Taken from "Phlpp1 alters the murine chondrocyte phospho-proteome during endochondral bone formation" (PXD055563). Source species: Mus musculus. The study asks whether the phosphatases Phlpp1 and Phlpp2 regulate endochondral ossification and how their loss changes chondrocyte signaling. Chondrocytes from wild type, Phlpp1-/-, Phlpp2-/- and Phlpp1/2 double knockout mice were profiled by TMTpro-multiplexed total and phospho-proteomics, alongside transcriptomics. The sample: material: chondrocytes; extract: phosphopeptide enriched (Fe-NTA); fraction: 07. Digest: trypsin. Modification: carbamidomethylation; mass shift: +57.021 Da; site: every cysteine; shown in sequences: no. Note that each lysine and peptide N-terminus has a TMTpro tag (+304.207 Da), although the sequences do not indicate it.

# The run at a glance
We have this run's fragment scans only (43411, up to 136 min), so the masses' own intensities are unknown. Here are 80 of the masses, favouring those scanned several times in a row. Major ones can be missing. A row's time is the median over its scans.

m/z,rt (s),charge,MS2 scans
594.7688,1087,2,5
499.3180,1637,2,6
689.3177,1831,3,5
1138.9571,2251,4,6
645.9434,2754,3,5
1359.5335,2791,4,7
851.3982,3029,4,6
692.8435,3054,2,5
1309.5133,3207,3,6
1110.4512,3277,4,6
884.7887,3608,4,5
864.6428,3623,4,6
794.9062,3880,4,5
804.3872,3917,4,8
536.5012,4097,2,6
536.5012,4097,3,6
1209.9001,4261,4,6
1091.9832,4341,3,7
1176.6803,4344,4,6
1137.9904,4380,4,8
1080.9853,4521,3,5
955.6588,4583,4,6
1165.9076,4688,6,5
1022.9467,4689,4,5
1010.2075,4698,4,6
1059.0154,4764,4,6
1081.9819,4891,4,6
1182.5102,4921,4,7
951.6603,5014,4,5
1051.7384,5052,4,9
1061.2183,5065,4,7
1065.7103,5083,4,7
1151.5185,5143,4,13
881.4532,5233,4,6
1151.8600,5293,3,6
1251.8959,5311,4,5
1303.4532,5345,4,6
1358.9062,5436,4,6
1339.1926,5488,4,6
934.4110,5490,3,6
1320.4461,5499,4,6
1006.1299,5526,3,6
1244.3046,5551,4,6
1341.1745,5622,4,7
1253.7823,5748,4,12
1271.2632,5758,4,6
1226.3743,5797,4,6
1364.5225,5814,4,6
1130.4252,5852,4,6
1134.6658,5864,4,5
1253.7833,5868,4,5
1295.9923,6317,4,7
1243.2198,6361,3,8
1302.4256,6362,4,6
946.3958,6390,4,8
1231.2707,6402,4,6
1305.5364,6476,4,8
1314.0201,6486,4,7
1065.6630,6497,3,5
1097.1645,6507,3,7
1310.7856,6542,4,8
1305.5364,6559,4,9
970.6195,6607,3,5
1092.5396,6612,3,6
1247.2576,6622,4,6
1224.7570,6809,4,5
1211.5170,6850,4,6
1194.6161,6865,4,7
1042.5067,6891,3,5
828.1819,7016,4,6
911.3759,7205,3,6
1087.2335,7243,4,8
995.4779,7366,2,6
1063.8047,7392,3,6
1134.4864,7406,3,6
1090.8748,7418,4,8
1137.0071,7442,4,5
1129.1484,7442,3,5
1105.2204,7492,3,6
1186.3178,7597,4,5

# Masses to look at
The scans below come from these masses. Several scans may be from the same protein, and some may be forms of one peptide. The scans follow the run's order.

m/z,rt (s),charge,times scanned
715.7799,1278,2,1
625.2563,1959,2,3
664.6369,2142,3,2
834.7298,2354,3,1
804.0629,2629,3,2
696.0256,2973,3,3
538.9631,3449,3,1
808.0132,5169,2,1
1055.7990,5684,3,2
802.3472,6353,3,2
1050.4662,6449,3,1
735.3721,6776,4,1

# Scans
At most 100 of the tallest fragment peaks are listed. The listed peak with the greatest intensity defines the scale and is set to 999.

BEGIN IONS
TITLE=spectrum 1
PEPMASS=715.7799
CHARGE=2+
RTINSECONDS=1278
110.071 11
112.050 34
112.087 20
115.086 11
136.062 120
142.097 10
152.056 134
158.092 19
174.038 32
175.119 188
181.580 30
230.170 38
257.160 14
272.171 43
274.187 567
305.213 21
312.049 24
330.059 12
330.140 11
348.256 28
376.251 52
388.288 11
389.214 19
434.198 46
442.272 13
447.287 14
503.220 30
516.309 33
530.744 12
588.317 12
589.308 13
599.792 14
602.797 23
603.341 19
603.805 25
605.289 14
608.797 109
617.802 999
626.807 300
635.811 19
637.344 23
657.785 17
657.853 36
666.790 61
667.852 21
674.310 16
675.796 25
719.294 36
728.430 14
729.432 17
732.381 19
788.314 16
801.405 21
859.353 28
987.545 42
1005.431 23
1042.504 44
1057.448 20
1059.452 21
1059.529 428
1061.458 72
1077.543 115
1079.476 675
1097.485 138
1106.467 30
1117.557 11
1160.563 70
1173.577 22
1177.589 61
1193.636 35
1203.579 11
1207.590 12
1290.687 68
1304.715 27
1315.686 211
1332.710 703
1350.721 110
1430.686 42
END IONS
Top hit: AAS[+79.9663]SES[+79.9663]SGDR
Assignment confidence: highly likely, 85%
Lower-ranked matches: something else (less likely, 15%)
Peaks accounted for: {"y1 +R": 175.119, "y4 +SGD": 434.198, "b1 +A": 376.251, "b2 +A": 447.287, "y1-NH3": 158.092, "y3-NH3": 330.140, "y5-H3PO4": 503.220, "y7-H3PO4": 719.294, "b3-H3PO4": 516.309, "b4-H3PO4": 603.341, "b5-H3PO4": 732.381, "a1": 348.256, "p-H3PO4++": 666.790, "imm R-NH3": 112.087, "whole tag": 305.213}

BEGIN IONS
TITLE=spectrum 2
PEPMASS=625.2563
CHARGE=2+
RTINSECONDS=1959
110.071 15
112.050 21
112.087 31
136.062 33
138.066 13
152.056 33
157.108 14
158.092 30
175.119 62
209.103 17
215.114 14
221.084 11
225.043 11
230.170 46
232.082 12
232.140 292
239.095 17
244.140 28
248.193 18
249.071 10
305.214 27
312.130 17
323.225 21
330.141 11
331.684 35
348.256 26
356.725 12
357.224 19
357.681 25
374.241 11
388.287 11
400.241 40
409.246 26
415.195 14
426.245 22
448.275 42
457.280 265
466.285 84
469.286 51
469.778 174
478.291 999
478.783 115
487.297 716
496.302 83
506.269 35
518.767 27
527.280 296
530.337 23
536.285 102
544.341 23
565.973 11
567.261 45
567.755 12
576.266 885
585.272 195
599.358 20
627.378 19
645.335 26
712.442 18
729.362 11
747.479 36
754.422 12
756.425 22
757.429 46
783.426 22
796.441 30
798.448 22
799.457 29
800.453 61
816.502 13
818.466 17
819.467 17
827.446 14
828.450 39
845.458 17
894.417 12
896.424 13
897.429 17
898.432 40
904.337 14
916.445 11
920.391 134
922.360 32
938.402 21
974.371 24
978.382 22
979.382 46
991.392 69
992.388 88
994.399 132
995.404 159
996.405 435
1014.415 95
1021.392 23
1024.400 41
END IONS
Top hit: no peptide assigned

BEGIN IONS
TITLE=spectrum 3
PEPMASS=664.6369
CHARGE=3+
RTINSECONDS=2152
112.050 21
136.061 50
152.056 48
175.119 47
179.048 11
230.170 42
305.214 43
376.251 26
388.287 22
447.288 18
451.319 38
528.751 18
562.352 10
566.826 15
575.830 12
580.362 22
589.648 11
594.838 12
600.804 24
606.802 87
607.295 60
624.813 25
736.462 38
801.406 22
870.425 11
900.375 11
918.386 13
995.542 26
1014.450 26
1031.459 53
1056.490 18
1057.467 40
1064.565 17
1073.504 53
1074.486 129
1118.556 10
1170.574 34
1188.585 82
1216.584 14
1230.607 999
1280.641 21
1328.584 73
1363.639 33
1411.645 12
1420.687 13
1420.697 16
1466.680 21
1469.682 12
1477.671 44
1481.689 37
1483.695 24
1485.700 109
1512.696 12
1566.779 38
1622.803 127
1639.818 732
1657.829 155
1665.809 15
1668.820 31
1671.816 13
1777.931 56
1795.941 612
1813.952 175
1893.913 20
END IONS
Relative to scan 1, this peptide measures about 561.34 Da heavier. The peaks in common include scan 1's b1 and b2. Moved by the same mass: that scan's y1 to 736.462 (y3 here), y4 to 995.542 (y6 here).
Top hit: AAS[+79.9663]SES[+79.9663]SGDREK
Assignment confidence: about even, 50%
Lower-ranked matches: AAS[+79.9663]S[+79.9663]ESSGDREK (less likely, 25%); AASS[+79.9663]ES[+79.9663]SGDREK (less likely, 10%); something else (less likely, 15%)
Positional isomers that this scan does not fully resolve.
Fragments explained for the leading candidate: {"y1 +K": 451.319, "y2 +E": 580.362, "y3 +R": 736.462, "y6 +SGD": 995.542, "b1 +A": 376.251, "b2 +A": 447.288, "y2-H2O": 562.352, "y7-H3PO4": 1064.565, "y9-H3PO4": 1280.641, "whole tag": 305.214}

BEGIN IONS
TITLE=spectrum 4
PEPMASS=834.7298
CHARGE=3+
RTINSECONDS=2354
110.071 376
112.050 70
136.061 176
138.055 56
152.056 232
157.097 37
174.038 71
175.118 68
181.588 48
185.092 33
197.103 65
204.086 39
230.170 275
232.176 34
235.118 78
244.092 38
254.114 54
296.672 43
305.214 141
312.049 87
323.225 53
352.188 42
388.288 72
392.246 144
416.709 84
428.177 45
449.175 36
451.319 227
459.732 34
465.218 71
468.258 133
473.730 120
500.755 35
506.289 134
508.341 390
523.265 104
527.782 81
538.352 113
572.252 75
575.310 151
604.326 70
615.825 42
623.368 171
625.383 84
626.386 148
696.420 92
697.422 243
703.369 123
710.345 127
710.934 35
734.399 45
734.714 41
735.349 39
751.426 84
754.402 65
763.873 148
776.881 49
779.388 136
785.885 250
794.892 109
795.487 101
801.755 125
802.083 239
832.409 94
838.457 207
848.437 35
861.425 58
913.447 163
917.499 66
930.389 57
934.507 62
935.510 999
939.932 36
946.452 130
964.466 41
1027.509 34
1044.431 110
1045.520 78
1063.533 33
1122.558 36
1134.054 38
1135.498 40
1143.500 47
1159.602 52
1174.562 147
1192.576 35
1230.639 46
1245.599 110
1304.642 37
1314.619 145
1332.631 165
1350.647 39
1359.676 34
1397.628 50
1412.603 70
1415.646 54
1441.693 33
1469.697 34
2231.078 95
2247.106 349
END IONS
Top hit: SNS[+79.9663]QENVEASHPSQDGK
Assignment confidence: almost certain, 99%
Lower-ranked matches: none found
Peaks accounted for: {"y1 +K": 451.319, "y2 +G": 508.341, "y3 +D": 623.368, "y4 +Q": 751.426, "y5 +S": 838.457, "y6 +P": 935.510, "y6++": 468.258, "y8 +SH": 1159.602, "y9 +A": 1230.639, "y9++": 615.825, "y10 +E": 1359.676, "b1 +S": 392.246, "b2 +N": 506.289, "b5 +S[+79.9663]QE": 930.389, "b6 +N": 1044.431, "b7 +V": 1143.500, "y4-NH3": 734.399, "y6-H2O": 917.499, "y7-H2O++": 527.782, "b3-H3PO4": 575.310, "b4-H3PO4": 703.369, "b5-H3PO4": 832.409, "b6-H3PO4": 946.452, "b7-H3PO4": 1045.520, "b8-H3PO4": 1174.562, "b9-H3PO4": 1245.599, "b10-H3PO4": 1332.631, "b10-H2O": 1412.603, "b11-H3PO4": 1469.697, "b11-H3PO4++": 735.349, "internal PS-CO": 157.097, "internal PS": 185.092, "internal HP": 235.118, "internal EN": 244.092, "internal PSQD": 428.177, "imm H": 110.071, "whole tag": 305.214}

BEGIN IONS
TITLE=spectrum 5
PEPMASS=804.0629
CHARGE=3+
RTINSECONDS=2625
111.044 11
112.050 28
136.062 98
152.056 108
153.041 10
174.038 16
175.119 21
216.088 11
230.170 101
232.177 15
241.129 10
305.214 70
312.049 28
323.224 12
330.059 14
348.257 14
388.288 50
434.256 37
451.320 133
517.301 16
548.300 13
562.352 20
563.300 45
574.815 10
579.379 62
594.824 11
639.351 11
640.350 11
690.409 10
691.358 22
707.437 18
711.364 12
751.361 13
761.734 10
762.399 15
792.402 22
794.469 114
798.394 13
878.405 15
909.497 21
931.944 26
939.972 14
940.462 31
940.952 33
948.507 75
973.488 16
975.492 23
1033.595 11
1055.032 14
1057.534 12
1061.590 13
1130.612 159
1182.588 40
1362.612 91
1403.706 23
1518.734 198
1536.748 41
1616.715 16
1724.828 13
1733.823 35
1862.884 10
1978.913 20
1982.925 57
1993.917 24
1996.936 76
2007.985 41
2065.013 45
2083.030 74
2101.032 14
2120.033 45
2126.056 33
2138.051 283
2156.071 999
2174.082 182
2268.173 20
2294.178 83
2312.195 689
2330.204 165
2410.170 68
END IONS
Top hit: EEQTRLSGS[+79.9663]EDSQQK
Assignment confidence: about even, 50%
Lower-ranked matches: EEQTRLS[+79.9663]GSEDSQQK (about even, 45%)
Positional isomers that this scan does not fully resolve.
Fragments explained for the leading candidate: {"y1 +K": 451.320, "y2 +Q": 579.379, "y3 +Q": 707.437, "y4 +S": 794.469, "y5 +D": 909.497, "b1 +E": 434.256, "b2 +E": 563.300, "b3 +Q": 691.358, "b4 +T": 792.402, "b5 +R": 948.507, "b6 +L": 1061.590, "b7++ +S": 574.815, "b11": 1616.715, "y2-NH3": 562.352, "y3-NH3": 690.409, "y14-H3PO4++": 939.972, "b7-H2O": 1130.612, "b10-H3PO4": 1403.706, "b11-H3PO4": 1518.734, "b13-H3PO4": 1733.823, "a6": 1033.595, "p-NH3+++": 798.394, "p": 2410.170, "whole tag": 305.214}

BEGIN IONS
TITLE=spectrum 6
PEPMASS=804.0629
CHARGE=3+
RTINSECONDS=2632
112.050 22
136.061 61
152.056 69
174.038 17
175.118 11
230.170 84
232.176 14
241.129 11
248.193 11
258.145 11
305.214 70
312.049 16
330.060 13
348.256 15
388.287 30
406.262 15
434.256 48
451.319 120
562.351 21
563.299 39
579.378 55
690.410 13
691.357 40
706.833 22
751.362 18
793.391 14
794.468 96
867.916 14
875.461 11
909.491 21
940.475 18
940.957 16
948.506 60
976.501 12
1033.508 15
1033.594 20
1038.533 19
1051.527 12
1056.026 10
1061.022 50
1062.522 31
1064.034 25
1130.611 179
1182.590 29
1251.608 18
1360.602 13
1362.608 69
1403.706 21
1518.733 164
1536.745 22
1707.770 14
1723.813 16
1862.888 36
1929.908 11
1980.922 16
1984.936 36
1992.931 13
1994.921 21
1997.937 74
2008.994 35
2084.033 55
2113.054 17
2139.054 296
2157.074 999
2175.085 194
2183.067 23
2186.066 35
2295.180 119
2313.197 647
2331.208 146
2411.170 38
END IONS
Top hit: EEQTRLS[+79.9663]GSEDSQQK
Assignment confidence: highly likely, 95%
Lower-ranked matches: EEQTRLSGS[+79.9663]EDSQQK (less likely, 5%)
Positional isomers that this scan does not fully resolve.
Fragments explained for the leading candidate: {"y1 +K": 451.319, "y2 +Q": 579.378, "y4 +SQ": 794.468, "y5 +D": 909.491, "y6 +E": 1038.533, "y8 +GS": 1182.590, "b1 +E": 434.256, "b2 +E": 563.299, "b3 +Q": 691.357, "b5 +TR": 948.506, "y2-NH3": 562.351, "y3-NH3": 690.410, "y9-H3PO4": 1251.608, "y13-H3PO4++": 875.461, "b7-H3PO4": 1130.611, "b10-H3PO4": 1403.706, "b11-H3PO4": 1518.733, "a1": 406.262, "whole tag": 305.214}

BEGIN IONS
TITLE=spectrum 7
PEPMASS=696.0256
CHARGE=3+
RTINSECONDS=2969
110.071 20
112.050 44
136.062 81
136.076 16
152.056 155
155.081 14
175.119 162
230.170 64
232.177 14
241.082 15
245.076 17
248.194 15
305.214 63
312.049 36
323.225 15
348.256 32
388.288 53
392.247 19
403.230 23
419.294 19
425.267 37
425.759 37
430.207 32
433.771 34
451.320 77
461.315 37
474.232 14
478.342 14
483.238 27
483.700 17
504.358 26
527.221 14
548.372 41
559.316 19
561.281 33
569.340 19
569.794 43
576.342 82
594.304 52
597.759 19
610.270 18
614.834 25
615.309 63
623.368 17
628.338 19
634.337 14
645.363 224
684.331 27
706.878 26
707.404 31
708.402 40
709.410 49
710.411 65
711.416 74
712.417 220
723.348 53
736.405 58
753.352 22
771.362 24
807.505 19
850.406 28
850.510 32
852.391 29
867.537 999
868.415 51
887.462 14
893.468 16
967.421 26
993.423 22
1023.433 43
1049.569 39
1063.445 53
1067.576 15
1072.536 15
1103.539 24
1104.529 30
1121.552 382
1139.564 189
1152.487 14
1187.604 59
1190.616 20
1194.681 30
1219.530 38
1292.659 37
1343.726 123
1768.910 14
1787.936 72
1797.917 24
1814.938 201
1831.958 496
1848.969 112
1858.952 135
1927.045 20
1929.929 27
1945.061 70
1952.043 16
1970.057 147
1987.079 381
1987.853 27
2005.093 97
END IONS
Top hit: RDS[+79.9663]PTYDPYKR
Assignment confidence: highly likely, 95%
Lower-ranked matches: none found
Peaks accounted for: {"y1 +R": 175.119, "y4 +PYK": 867.537, "y8": 1343.726, "b1 +R": 461.315, "b2 +D": 576.342, "b7": 1219.530, "b7++": 610.270, "y4-NH3": 850.510, "y4-NH3++": 425.759, "y7-H2O++": 614.834, "y9-H3PO4++": 706.878, "b2-NH3": 559.316, "b3-H3PO4": 645.363, "b7-H3PO4": 1121.552, "b7-H3PO4++": 561.281, "imm Y": 136.076, "whole tag": 305.214}

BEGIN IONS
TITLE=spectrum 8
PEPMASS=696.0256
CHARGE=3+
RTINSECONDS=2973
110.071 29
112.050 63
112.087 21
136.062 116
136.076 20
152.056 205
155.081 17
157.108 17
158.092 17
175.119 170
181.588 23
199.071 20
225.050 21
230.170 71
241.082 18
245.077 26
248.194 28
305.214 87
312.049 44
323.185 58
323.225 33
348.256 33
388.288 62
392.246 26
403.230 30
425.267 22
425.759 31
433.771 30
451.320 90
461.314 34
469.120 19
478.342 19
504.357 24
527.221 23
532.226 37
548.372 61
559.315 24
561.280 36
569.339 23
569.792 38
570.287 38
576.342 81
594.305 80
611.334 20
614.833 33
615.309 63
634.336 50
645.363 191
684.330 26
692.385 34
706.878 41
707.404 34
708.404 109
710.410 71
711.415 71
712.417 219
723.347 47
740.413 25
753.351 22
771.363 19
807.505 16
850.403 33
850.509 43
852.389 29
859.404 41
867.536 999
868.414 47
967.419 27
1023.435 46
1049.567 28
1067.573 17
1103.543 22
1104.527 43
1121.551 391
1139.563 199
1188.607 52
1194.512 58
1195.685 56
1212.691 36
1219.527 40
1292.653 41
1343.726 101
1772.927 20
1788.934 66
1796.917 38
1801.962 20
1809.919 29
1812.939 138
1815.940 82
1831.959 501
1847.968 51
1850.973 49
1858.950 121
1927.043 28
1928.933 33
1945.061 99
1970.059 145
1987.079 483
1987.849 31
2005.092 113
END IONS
Same precursor as scan 7 and at about the same time. The peaks in common include that scan's b1, b2, b7, y1, y4 and y8.
Top hit: RDS[+79.9663]PTYDPYKR
Assignment confidence: almost certain, 98%
Lower-ranked matches: none found
Peaks accounted for: {"y1 +R": 175.119, "y4 +PYK": 867.536, "y8": 1343.726, "b1 +R": 461.314, "b2 +D": 576.342, "b7": 1219.527, "y1-H2O": 157.108, "y1-NH3": 158.092, "y4-NH3": 850.509, "y4-NH3++": 425.759, "y7-H2O++": 614.833, "y9-H3PO4++": 706.878, "b2-NH3": 559.315, "b3-H3PO4": 645.363, "b3-H3PO4++": 323.185, "b7-H3PO4": 1121.551, "b7-H3PO4++": 561.280, "imm R-NH3": 112.087, "imm Y": 136.076, "whole tag": 305.214}

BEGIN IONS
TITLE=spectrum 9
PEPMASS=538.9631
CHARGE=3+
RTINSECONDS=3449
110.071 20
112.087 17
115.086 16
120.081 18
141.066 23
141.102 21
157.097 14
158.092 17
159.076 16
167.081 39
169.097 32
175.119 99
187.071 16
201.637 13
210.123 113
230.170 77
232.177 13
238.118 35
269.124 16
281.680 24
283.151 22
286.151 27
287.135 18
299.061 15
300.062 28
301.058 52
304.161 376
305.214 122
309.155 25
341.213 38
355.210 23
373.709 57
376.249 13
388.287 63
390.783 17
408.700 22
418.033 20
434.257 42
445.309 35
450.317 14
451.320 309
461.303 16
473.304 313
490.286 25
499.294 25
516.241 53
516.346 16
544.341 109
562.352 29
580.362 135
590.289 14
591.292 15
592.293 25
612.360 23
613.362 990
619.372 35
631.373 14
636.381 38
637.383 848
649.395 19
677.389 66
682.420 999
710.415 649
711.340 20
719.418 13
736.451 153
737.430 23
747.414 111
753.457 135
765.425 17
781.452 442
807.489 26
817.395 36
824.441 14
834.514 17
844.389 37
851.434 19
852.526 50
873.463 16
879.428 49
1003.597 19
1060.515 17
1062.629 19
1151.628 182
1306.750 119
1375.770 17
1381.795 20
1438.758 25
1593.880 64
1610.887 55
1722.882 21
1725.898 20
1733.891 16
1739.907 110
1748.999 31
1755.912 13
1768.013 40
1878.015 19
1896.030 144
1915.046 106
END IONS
Top hit: PAAS[+79.9663]PAVGEK
Assignment confidence: almost certain, 99%
Lower-ranked matches: none found
Peaks accounted for: {"y1 +K": 451.320, "y2 +E": 580.362, "y3 +G": 637.383, "y4 +V": 736.451, "y5 +A": 807.489, "b2 +PA": 473.304, "b3 +A": 544.341, "b4 +S[+79.9663]": 711.340, "b6 +PA": 879.428, "y2-H2O": 562.352, "y2-H2O++": 281.680, "y3-H2O": 619.372, "b4-H3PO4": 613.362, "b5-H3PO4": 710.415, "b6-H3PO4": 781.452, "a2": 445.309, "a3": 516.346, "a6": 851.434, "internal PA-CO": 141.102, "internal VG": 157.097, "internal GE-CO": 159.076, "internal PA": 169.097, "internal GE": 187.071, "whole tag": 305.214}

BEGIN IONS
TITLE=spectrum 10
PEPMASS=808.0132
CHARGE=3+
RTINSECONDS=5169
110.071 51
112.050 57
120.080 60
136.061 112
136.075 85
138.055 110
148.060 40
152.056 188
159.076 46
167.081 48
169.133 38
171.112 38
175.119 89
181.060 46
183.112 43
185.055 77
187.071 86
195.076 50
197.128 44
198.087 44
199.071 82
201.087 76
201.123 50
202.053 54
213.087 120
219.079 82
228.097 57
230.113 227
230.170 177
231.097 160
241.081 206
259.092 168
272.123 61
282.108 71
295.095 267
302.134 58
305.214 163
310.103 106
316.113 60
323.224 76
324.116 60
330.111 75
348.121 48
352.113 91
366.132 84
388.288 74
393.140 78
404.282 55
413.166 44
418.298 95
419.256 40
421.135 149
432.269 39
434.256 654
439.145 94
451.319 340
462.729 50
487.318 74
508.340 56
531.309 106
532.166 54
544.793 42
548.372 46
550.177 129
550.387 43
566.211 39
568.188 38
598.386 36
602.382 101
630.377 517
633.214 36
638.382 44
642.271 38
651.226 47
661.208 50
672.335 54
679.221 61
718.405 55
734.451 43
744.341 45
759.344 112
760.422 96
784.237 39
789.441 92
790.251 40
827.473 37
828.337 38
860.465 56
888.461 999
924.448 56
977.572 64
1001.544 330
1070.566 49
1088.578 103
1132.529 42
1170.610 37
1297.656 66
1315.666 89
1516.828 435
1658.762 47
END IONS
Top hit: EPVEELSDS[+79.9663]AGEEVAEAM[+15.9949]E via the M+1 peak
Assignment confidence: almost certain, 99%
Lower-ranked matches: none found
Peaks accounted for: {"y1 +E": 148.060, "y2 +M[+15.9949]": 295.095, "y3 +A": 366.132, "y5 +AE": 566.211, "b1 +E": 434.256, "b2 +P": 531.309, "b3 +V": 630.377, "b5 +EE": 888.461, "b6 +L": 1001.544, "b7 +S": 1088.578, "y2-CH4SO": 231.097, "y3-CH4SO": 302.134, "y3-H2O": 348.121, "b7-H2O": 1070.566, "b13-H3PO4": 1658.762, "a3": 602.382, "a5": 860.465, "internal AEA": 272.123, "internal GEE": 316.113, "whole tag": 305.214}

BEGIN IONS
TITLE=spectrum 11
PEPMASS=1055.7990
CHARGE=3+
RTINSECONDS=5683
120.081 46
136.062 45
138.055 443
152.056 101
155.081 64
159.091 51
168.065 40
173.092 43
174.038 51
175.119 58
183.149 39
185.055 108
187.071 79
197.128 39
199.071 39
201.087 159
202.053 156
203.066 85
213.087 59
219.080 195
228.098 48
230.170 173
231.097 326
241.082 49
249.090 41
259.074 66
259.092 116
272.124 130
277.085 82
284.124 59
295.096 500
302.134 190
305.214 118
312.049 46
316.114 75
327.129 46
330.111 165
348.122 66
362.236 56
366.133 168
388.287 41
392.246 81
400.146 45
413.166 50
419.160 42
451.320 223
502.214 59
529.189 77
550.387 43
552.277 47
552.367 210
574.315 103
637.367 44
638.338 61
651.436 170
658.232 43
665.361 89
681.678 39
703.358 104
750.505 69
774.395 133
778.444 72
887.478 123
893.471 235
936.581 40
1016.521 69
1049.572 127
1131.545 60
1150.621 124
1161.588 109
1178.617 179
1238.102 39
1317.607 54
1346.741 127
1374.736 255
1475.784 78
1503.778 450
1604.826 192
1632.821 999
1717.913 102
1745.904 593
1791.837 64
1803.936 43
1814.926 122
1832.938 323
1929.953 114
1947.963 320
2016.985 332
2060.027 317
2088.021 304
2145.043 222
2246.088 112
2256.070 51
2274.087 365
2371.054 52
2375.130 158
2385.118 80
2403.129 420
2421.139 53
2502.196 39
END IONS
Top hit: SCLLDREPVEELSDS[+79.9663]AGEEVAEAM[+15.9949]E
Assignment confidence: highly likely, 95%
Lower-ranked matches: none found
Peaks accounted for: {"y2 +M[+15.9949]E": 295.096, "y3 +A": 366.133, "b1 +S": 392.246, "b2 +C": 552.277, "b3 +L": 665.361, "b4 +L": 778.444, "b5 +D": 893.471, "b6 +R": 1049.572, "b7 +E": 1178.617, "b8++ +P": 638.338, "b9 +V": 1374.736, "b10 +E": 1503.778, "b11 +E": 1632.821, "b12 +L": 1745.904, "b13 +S": 1832.938, "b14 +D": 1947.963, "y2-CH4SO": 231.097, "y2-H2O": 277.085, "y3-CH4SO": 302.134, "y3-H2O": 348.122, "y5-CH4SO": 502.214, "b7-NH3": 1161.588, "b13-H2O": 1814.926, "b14-H2O": 1929.953, "b15-H3PO4": 2016.985, "b16-H3PO4": 2088.021, "b17-H3PO4": 2145.043, "b18-H3PO4": 2274.087, "b19-H3PO4": 2403.129, "b20-H3PO4": 2502.196, "a3": 637.367, "a7": 1150.621, "a9": 1346.741, "a10": 1475.784, "a11": 1604.826, "a12": 1717.913, "internal AE-CO": 173.092, "internal SD-H2O": 185.055, "internal GE": 187.071, "internal PV": 197.128, "internal AE": 201.087, "internal SD": 203.066, "internal AM[+15.9949]": 219.080, "internal EE-H2O": 241.082, "internal EE": 259.092, "internal AEA": 272.124, "internal GEE": 316.114, "internal AEAM[+15.9949]": 419.160, "whole tag": 305.214}

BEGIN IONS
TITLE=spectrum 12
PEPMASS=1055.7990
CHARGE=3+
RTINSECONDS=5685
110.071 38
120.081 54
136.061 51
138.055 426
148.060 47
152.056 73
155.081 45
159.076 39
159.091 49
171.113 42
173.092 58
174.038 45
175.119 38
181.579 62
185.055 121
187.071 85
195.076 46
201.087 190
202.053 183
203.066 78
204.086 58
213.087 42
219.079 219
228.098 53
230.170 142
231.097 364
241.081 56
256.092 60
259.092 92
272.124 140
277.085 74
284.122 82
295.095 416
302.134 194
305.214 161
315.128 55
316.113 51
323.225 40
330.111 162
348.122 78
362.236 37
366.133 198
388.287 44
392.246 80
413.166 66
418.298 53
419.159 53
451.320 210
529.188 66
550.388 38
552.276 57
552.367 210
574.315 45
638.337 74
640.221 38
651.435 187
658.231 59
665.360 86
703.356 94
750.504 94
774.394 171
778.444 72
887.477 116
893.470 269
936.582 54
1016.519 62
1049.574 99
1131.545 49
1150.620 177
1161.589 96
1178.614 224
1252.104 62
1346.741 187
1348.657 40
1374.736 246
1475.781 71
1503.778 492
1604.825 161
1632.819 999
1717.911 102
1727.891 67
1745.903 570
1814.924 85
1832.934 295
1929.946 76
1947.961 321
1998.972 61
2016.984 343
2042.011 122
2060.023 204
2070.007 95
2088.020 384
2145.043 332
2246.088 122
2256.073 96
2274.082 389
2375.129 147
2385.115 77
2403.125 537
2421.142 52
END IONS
Same precursor as scan 11 and at about the same time. Recurring here: that scan's b9, b10, b11, b12, b13, b14, y2 and y3.
Top hit: SCLLDREPVEELSDS[+79.9663]AGEEVAEAM[+15.9949]E
Assignment confidence: almost certain, 98%
Lower-ranked matches: none found
Peaks accounted for: {"y1 +E": 148.060, "y2 +M[+15.9949]": 295.095, "y3 +A": 366.133, "b1 +S": 392.246, "b2 +C": 552.276, "b3 +L": 665.360, "b4 +L": 778.444, "b5 +D": 893.470, "b6 +R": 1049.574, "b7 +E": 1178.614, "b8++ +P": 638.337, "b9 +V": 1374.736, "b10 +E": 1503.778, "b11 +E": 1632.819, "b12 +L": 1745.903, "b13 +S": 1832.934, "b14 +D": 1947.961, "y2-CH4SO": 231.097, "y2-H2O": 277.085, "y3-CH4SO": 302.134, "y3-H2O": 348.122, "b7-NH3": 1161.589, "b12-H2O": 1727.891, "b13-H2O": 1814.924, "b14-H2O": 1929.946, "b15-H3PO4": 2016.984, "b16-H3PO4": 2088.020, "b17-H3PO4": 2145.043, "b18-H3PO4": 2274.082, "b19-H3PO4": 2403.125, "a7": 1150.620, "a9": 1346.741, "a10": 1475.781, "a11": 1604.825, "a12": 1717.911, "internal GE-CO": 159.076, "internal VA": 171.113, "internal AE-CO": 173.092, "internal SD-H2O": 185.055, "internal GE": 187.071, "internal AE": 201.087, "internal SD": 203.066, "internal AM[+15.9949]": 219.079, "internal EE-H2O": 241.081, "internal EE": 259.092, "internal AEA": 272.124, "internal GEE": 316.113, "internal AEAM[+15.9949]": 419.159, "whole tag": 305.214}

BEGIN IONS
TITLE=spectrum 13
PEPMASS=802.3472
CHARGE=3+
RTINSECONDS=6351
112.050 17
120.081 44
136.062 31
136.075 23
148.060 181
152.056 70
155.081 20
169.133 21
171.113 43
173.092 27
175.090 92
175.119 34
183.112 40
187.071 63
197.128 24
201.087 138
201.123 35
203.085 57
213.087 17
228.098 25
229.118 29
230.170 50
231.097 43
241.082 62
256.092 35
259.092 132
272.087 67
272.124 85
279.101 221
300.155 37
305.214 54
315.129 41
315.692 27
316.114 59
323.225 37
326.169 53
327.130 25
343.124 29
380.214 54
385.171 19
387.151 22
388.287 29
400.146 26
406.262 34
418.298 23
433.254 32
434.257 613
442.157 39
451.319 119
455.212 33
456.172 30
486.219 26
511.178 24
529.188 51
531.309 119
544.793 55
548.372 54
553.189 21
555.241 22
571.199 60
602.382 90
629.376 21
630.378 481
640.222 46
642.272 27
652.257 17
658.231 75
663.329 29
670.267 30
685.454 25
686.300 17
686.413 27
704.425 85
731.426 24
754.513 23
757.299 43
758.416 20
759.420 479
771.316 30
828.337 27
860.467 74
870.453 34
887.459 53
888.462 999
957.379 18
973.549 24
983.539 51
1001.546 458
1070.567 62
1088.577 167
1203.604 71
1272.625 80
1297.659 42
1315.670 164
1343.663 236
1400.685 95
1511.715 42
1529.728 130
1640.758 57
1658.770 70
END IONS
Top hit: EPVEELSDS[+79.9663]AGEEVAEAME
Assignment confidence: almost certain, 99%
Lower-ranked matches: none found
Peaks accounted for: {"y1 +E": 148.060, "y2 +M": 279.101, "b1 +E": 434.257, "b2 +P": 531.309, "b3 +V": 630.378, "b4 +E": 759.420, "b5 +E": 888.462, "b6 +L": 1001.546, "b7 +S": 1088.577, "b8 +D": 1203.604, "b5-H2O": 870.453, "b6-H2O": 983.539, "b7-H2O": 1070.567, "b9-H3PO4": 1272.625, "b10-H3PO4": 1343.663, "b11-H3PO4": 1400.685, "b12-H3PO4": 1529.728, "b13-H3PO4": 1658.770, "a1": 406.262, "a3": 602.382, "a4": 731.426, "a5": 860.467, "a6": 973.549, "internal PV-CO": 169.133, "internal VA": 171.113, "internal AE-CO": 173.092, "internal AM-CO": 175.090, "internal LS-H2O": 183.112, "internal GE": 187.071, "internal PV": 197.128, "internal AE": 201.087, "internal LS": 201.123, "internal AM": 203.085, "internal VE": 229.118, "internal EE-CO": 231.097, "internal EE-H2O": 241.082, "internal EE": 259.092, "internal AEA": 272.124, "internal EVA": 300.155, "internal GEE": 316.114, "internal PVE": 326.169, "internal AGEE": 387.151, "internal PVEE": 455.212, "whole tag": 305.214}

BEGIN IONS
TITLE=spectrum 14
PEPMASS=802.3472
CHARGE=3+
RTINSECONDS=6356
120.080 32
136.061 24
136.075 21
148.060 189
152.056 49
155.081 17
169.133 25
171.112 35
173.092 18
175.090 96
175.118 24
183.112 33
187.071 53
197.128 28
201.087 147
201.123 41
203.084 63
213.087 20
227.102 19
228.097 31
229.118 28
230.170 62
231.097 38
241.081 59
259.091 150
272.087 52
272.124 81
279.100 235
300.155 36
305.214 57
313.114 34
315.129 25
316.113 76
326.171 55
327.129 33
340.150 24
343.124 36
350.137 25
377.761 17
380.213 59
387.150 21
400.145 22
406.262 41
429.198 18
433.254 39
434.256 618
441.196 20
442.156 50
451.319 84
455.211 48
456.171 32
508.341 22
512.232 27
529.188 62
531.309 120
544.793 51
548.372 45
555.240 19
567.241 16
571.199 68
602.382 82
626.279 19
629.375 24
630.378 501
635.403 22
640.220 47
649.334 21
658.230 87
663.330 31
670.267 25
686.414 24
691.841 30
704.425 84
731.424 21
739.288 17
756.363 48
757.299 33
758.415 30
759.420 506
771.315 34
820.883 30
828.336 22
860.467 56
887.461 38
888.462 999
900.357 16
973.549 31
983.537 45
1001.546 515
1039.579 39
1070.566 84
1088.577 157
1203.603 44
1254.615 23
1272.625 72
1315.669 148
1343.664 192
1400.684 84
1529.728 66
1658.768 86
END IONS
The same precursor as scan 13 and at about the same time. The peaks in common include that scan's b3, b4, b5, b6, b7, b8, y1 and y2.
Top hit: EPVEELSDS[+79.9663]AGEEVAEAME
Assignment confidence: almost certain, 99%
Lower-ranked matches: none found
Peaks accounted for: {"y1 +E": 148.060, "y2 +M": 279.100, "y3 +A": 350.137, "b1 +E": 434.256, "b2 +P": 531.309, "b3 +V": 630.378, "b4 +E": 759.420, "b5 +E": 888.462, "b6 +L": 1001.546, "b7 +S": 1088.577, "b8 +D": 1203.603, "b6-H2O": 983.537, "b7-H2O": 1070.566, "b9-H3PO4": 1272.625, "b10-H3PO4": 1343.664, "b11-H3PO4": 1400.684, "b12-H3PO4": 1529.728, "b13-H3PO4": 1658.768, "a1": 406.262, "a3": 602.382, "a4": 731.424, "a5": 860.467, "a6": 973.549, "internal PV-CO": 169.133, "internal VA": 171.112, "internal AE-CO": 173.092, "internal AM-CO": 175.090, "internal LS-H2O": 183.112, "internal GE": 187.071, "internal PV": 197.128, "internal AE": 201.087, "internal LS": 201.123, "internal AM": 203.084, "internal VE": 229.118, "internal EE-CO": 231.097, "internal EE-H2O": 241.081, "internal EE": 259.091, "internal AEA": 272.124, "internal EVA": 300.155, "internal GEE": 316.113, "internal PVE": 326.171, "internal AGEE": 387.150, "internal EEVA": 429.198, "internal PVEE": 455.211, "whole tag": 305.214}

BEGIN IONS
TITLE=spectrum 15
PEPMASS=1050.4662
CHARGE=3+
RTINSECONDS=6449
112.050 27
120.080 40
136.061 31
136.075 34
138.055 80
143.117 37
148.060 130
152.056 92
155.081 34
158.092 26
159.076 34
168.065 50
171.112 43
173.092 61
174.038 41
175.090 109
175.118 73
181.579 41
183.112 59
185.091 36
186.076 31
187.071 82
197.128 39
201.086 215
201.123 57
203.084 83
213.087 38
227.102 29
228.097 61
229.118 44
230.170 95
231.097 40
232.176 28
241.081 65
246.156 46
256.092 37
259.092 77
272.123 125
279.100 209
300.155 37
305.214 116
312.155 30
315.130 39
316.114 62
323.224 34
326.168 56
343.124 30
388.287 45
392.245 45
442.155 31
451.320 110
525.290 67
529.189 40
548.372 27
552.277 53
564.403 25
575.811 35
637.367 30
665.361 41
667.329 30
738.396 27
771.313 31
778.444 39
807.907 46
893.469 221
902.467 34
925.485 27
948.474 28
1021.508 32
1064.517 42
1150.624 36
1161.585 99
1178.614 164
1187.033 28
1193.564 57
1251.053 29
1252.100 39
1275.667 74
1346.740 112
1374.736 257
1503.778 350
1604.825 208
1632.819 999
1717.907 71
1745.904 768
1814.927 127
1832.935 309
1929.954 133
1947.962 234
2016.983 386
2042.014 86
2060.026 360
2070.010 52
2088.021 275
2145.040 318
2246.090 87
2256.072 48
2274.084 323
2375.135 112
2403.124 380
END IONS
Against scan 11, the neutral mass is about 16.00 Da lighter. Recurring here: scan 11's b5, b7, b9, b10, b11, b12, b13 and b14. Moved by the same mass: that scan's y2 to 279.100.
Top hit: SCLLDREPVEELSDS[+79.9663]AGEEVAEAME
Assignment confidence: highly likely, 90%
Lower-ranked matches: SCLLDREPVEELS[+79.9663]DSAGEEVAEAME (less likely, 5%)
Positional isomers that this scan does not fully resolve.
Fragments explained for the leading candidate: {"y1 +E": 148.060, "y2 +M": 279.100, "b1 +S": 392.245, "b2 +C": 552.277, "b3 +L": 665.361, "b4 +L": 778.444, "b5 +D": 893.469, "b6++ +R": 525.290, "b7 +E": 1178.614, "b8 +P": 1275.667, "b9 +V": 1374.736, "b10 +E": 1503.778, "b11 +E": 1632.819, "b12 +L": 1745.904, "b13 +S": 1832.935, "b14 +D": 1947.962, "b19++": 1251.053, "b7-NH3": 1161.585, "b11-H2O++": 807.907, "b13-H2O": 1814.927, "b14-H2O": 1929.954, "b15-H3PO4": 2016.983, "b16-H3PO4": 2088.021, "b17-H3PO4": 2145.040, "b18-H3PO4": 2274.084, "b19-H3PO4": 2403.124, "a3": 637.367, "a7": 1150.624, "a9": 1346.740, "a11": 1604.825, "a12": 1717.907, "internal VA-CO": 143.117, "internal GE-CO": 159.076, "internal VA": 171.112, "internal AE-CO": 173.092, "internal AM-CO": 175.090, "internal LS-H2O": 183.112, "internal GE": 187.071, "internal PV": 197.128, "internal AE": 201.086, "internal LS": 201.123, "internal AM": 203.084, "internal EP": 227.102, "internal LD": 229.118, "internal EE-CO": 231.097, "internal EE-H2O": 241.081, "internal EE": 259.092, "internal AEA": 272.123, "internal EVA": 300.155, "internal GEE": 316.114, "internal EPV": 326.168, "whole tag": 305.214}

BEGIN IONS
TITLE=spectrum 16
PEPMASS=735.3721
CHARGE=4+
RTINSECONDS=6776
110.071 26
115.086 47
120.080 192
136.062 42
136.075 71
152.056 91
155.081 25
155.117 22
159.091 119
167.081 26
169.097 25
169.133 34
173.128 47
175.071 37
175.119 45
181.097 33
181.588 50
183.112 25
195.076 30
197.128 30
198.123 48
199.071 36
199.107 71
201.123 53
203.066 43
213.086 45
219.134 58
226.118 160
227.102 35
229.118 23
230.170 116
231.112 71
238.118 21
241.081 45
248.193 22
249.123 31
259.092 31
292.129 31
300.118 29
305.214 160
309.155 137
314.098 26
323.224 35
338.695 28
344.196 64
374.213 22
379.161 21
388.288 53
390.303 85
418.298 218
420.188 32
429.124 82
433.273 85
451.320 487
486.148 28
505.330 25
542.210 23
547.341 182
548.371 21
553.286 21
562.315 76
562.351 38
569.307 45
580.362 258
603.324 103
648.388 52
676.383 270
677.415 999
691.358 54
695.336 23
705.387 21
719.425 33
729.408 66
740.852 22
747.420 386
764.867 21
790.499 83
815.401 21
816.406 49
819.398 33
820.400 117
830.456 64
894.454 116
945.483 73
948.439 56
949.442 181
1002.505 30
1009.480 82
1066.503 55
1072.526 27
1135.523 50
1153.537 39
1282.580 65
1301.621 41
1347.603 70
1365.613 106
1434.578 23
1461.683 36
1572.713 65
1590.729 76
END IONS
Top hit: IEEAM[+15.9949]DGSET[+79.9663]PQLFTVLPEK
Assignment confidence: highly likely, 85%
Lower-ranked matches: IEEAM[+15.9949]DGSETPQLFT[+79.9663]VLPEK (less likely, 10%)
Positional isomers that this scan does not fully resolve.
Fragments explained for the leading candidate: {"y1 +K": 451.320, "y2 +E": 580.362, "y3 +P": 677.415, "y4 +L": 790.499, "b1 +I": 418.298, "b2 +E": 547.341, "b3 +E": 676.383, "b4 +A": 747.420, "b5 +M[+15.9949]": 894.454, "b6 +D": 1009.480, "b7 +G": 1066.503, "b8 +S": 1153.537, "b9 +E": 1282.580, "y2-H2O": 562.351, "b4-H2O": 729.408, "b5-CH4SO": 830.456, "b6-CH4SO": 945.483, "b7-CH4SO": 1002.505, "b8-H2O": 1135.523, "b10-H3PO4": 1365.613, "b12-H3PO4": 1590.729, "a1": 390.303, "a3": 648.388, "a4": 719.425, "internal TV-CO": 173.128, "internal TV-H2O": 183.112, "internal PQ-CO": 198.123, "internal PE-CO": 199.107, "internal TV": 201.123, "internal PQ": 226.118, "internal PE": 227.102, "internal FT-H2O": 231.112, "internal EE-H2O": 241.081, "internal FT": 249.123, "internal EE": 259.092, "imm F": 120.080, "whole tag": 305.214}

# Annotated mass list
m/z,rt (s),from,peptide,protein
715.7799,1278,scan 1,AAS[+79.9663]SES[+79.9663]SGDR,Sf3b2
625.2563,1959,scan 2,unassigned,-
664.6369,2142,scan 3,AAS[+79.9663]SES[+79.9663]SGDREK (site uncertain),Sf3b2
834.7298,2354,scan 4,SNS[+79.9663]QENVEASHPSQDGK,Apba1
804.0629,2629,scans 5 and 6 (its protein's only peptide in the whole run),EEQTRLS[+79.9663]GSEDSQQK (site uncertain),Ankrd26 (rests on one peptide)
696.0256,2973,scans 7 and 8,RDS[+79.9663]PTYDPYKR,Clasrp
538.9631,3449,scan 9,PAAS[+79.9663]PAVGEK,Clasrp
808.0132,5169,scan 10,EPVEELSDS[+79.9663]AGEEVAEAM[+15.9949]E via the M+1 peak,Pop5
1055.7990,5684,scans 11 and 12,SCLLDREPVEELSDS[+79.9663]AGEEVAEAM[+15.9949]E,Pop5
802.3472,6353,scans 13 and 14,EPVEELSDS[+79.9663]AGEEVAEAME,Pop5
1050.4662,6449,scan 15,SCLLDREPVEELSDS[+79.9663]AGEEVAEAME (site uncertain),Pop5
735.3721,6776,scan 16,IEEAM[+15.9949]DGSET[+79.9663]PQLFTVLPEK (site uncertain),Sf3b2

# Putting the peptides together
- Scans 1, 3 and 16: 3 peptides of Splicing factor 3B subunit 2 (Sf3b2, Q3UJB0). These scans cover residues 324-335 and 754-773 of its 878 residues.
- Scans 7, 8 and 9: 2 peptides of CLK4-associating serine/arginine rich protein (Clasrp, Q8CFC7). These scans cover residues 292-302 and 538-547 of its 668 residues.
- Scans 10, 11, 12, 13, 14 and 15: 2 peptides of Ribonuclease P/MRP protein subunit POP5 (Pop5, Q9DB28). These scans cover residues 145-169 of its 169 residues.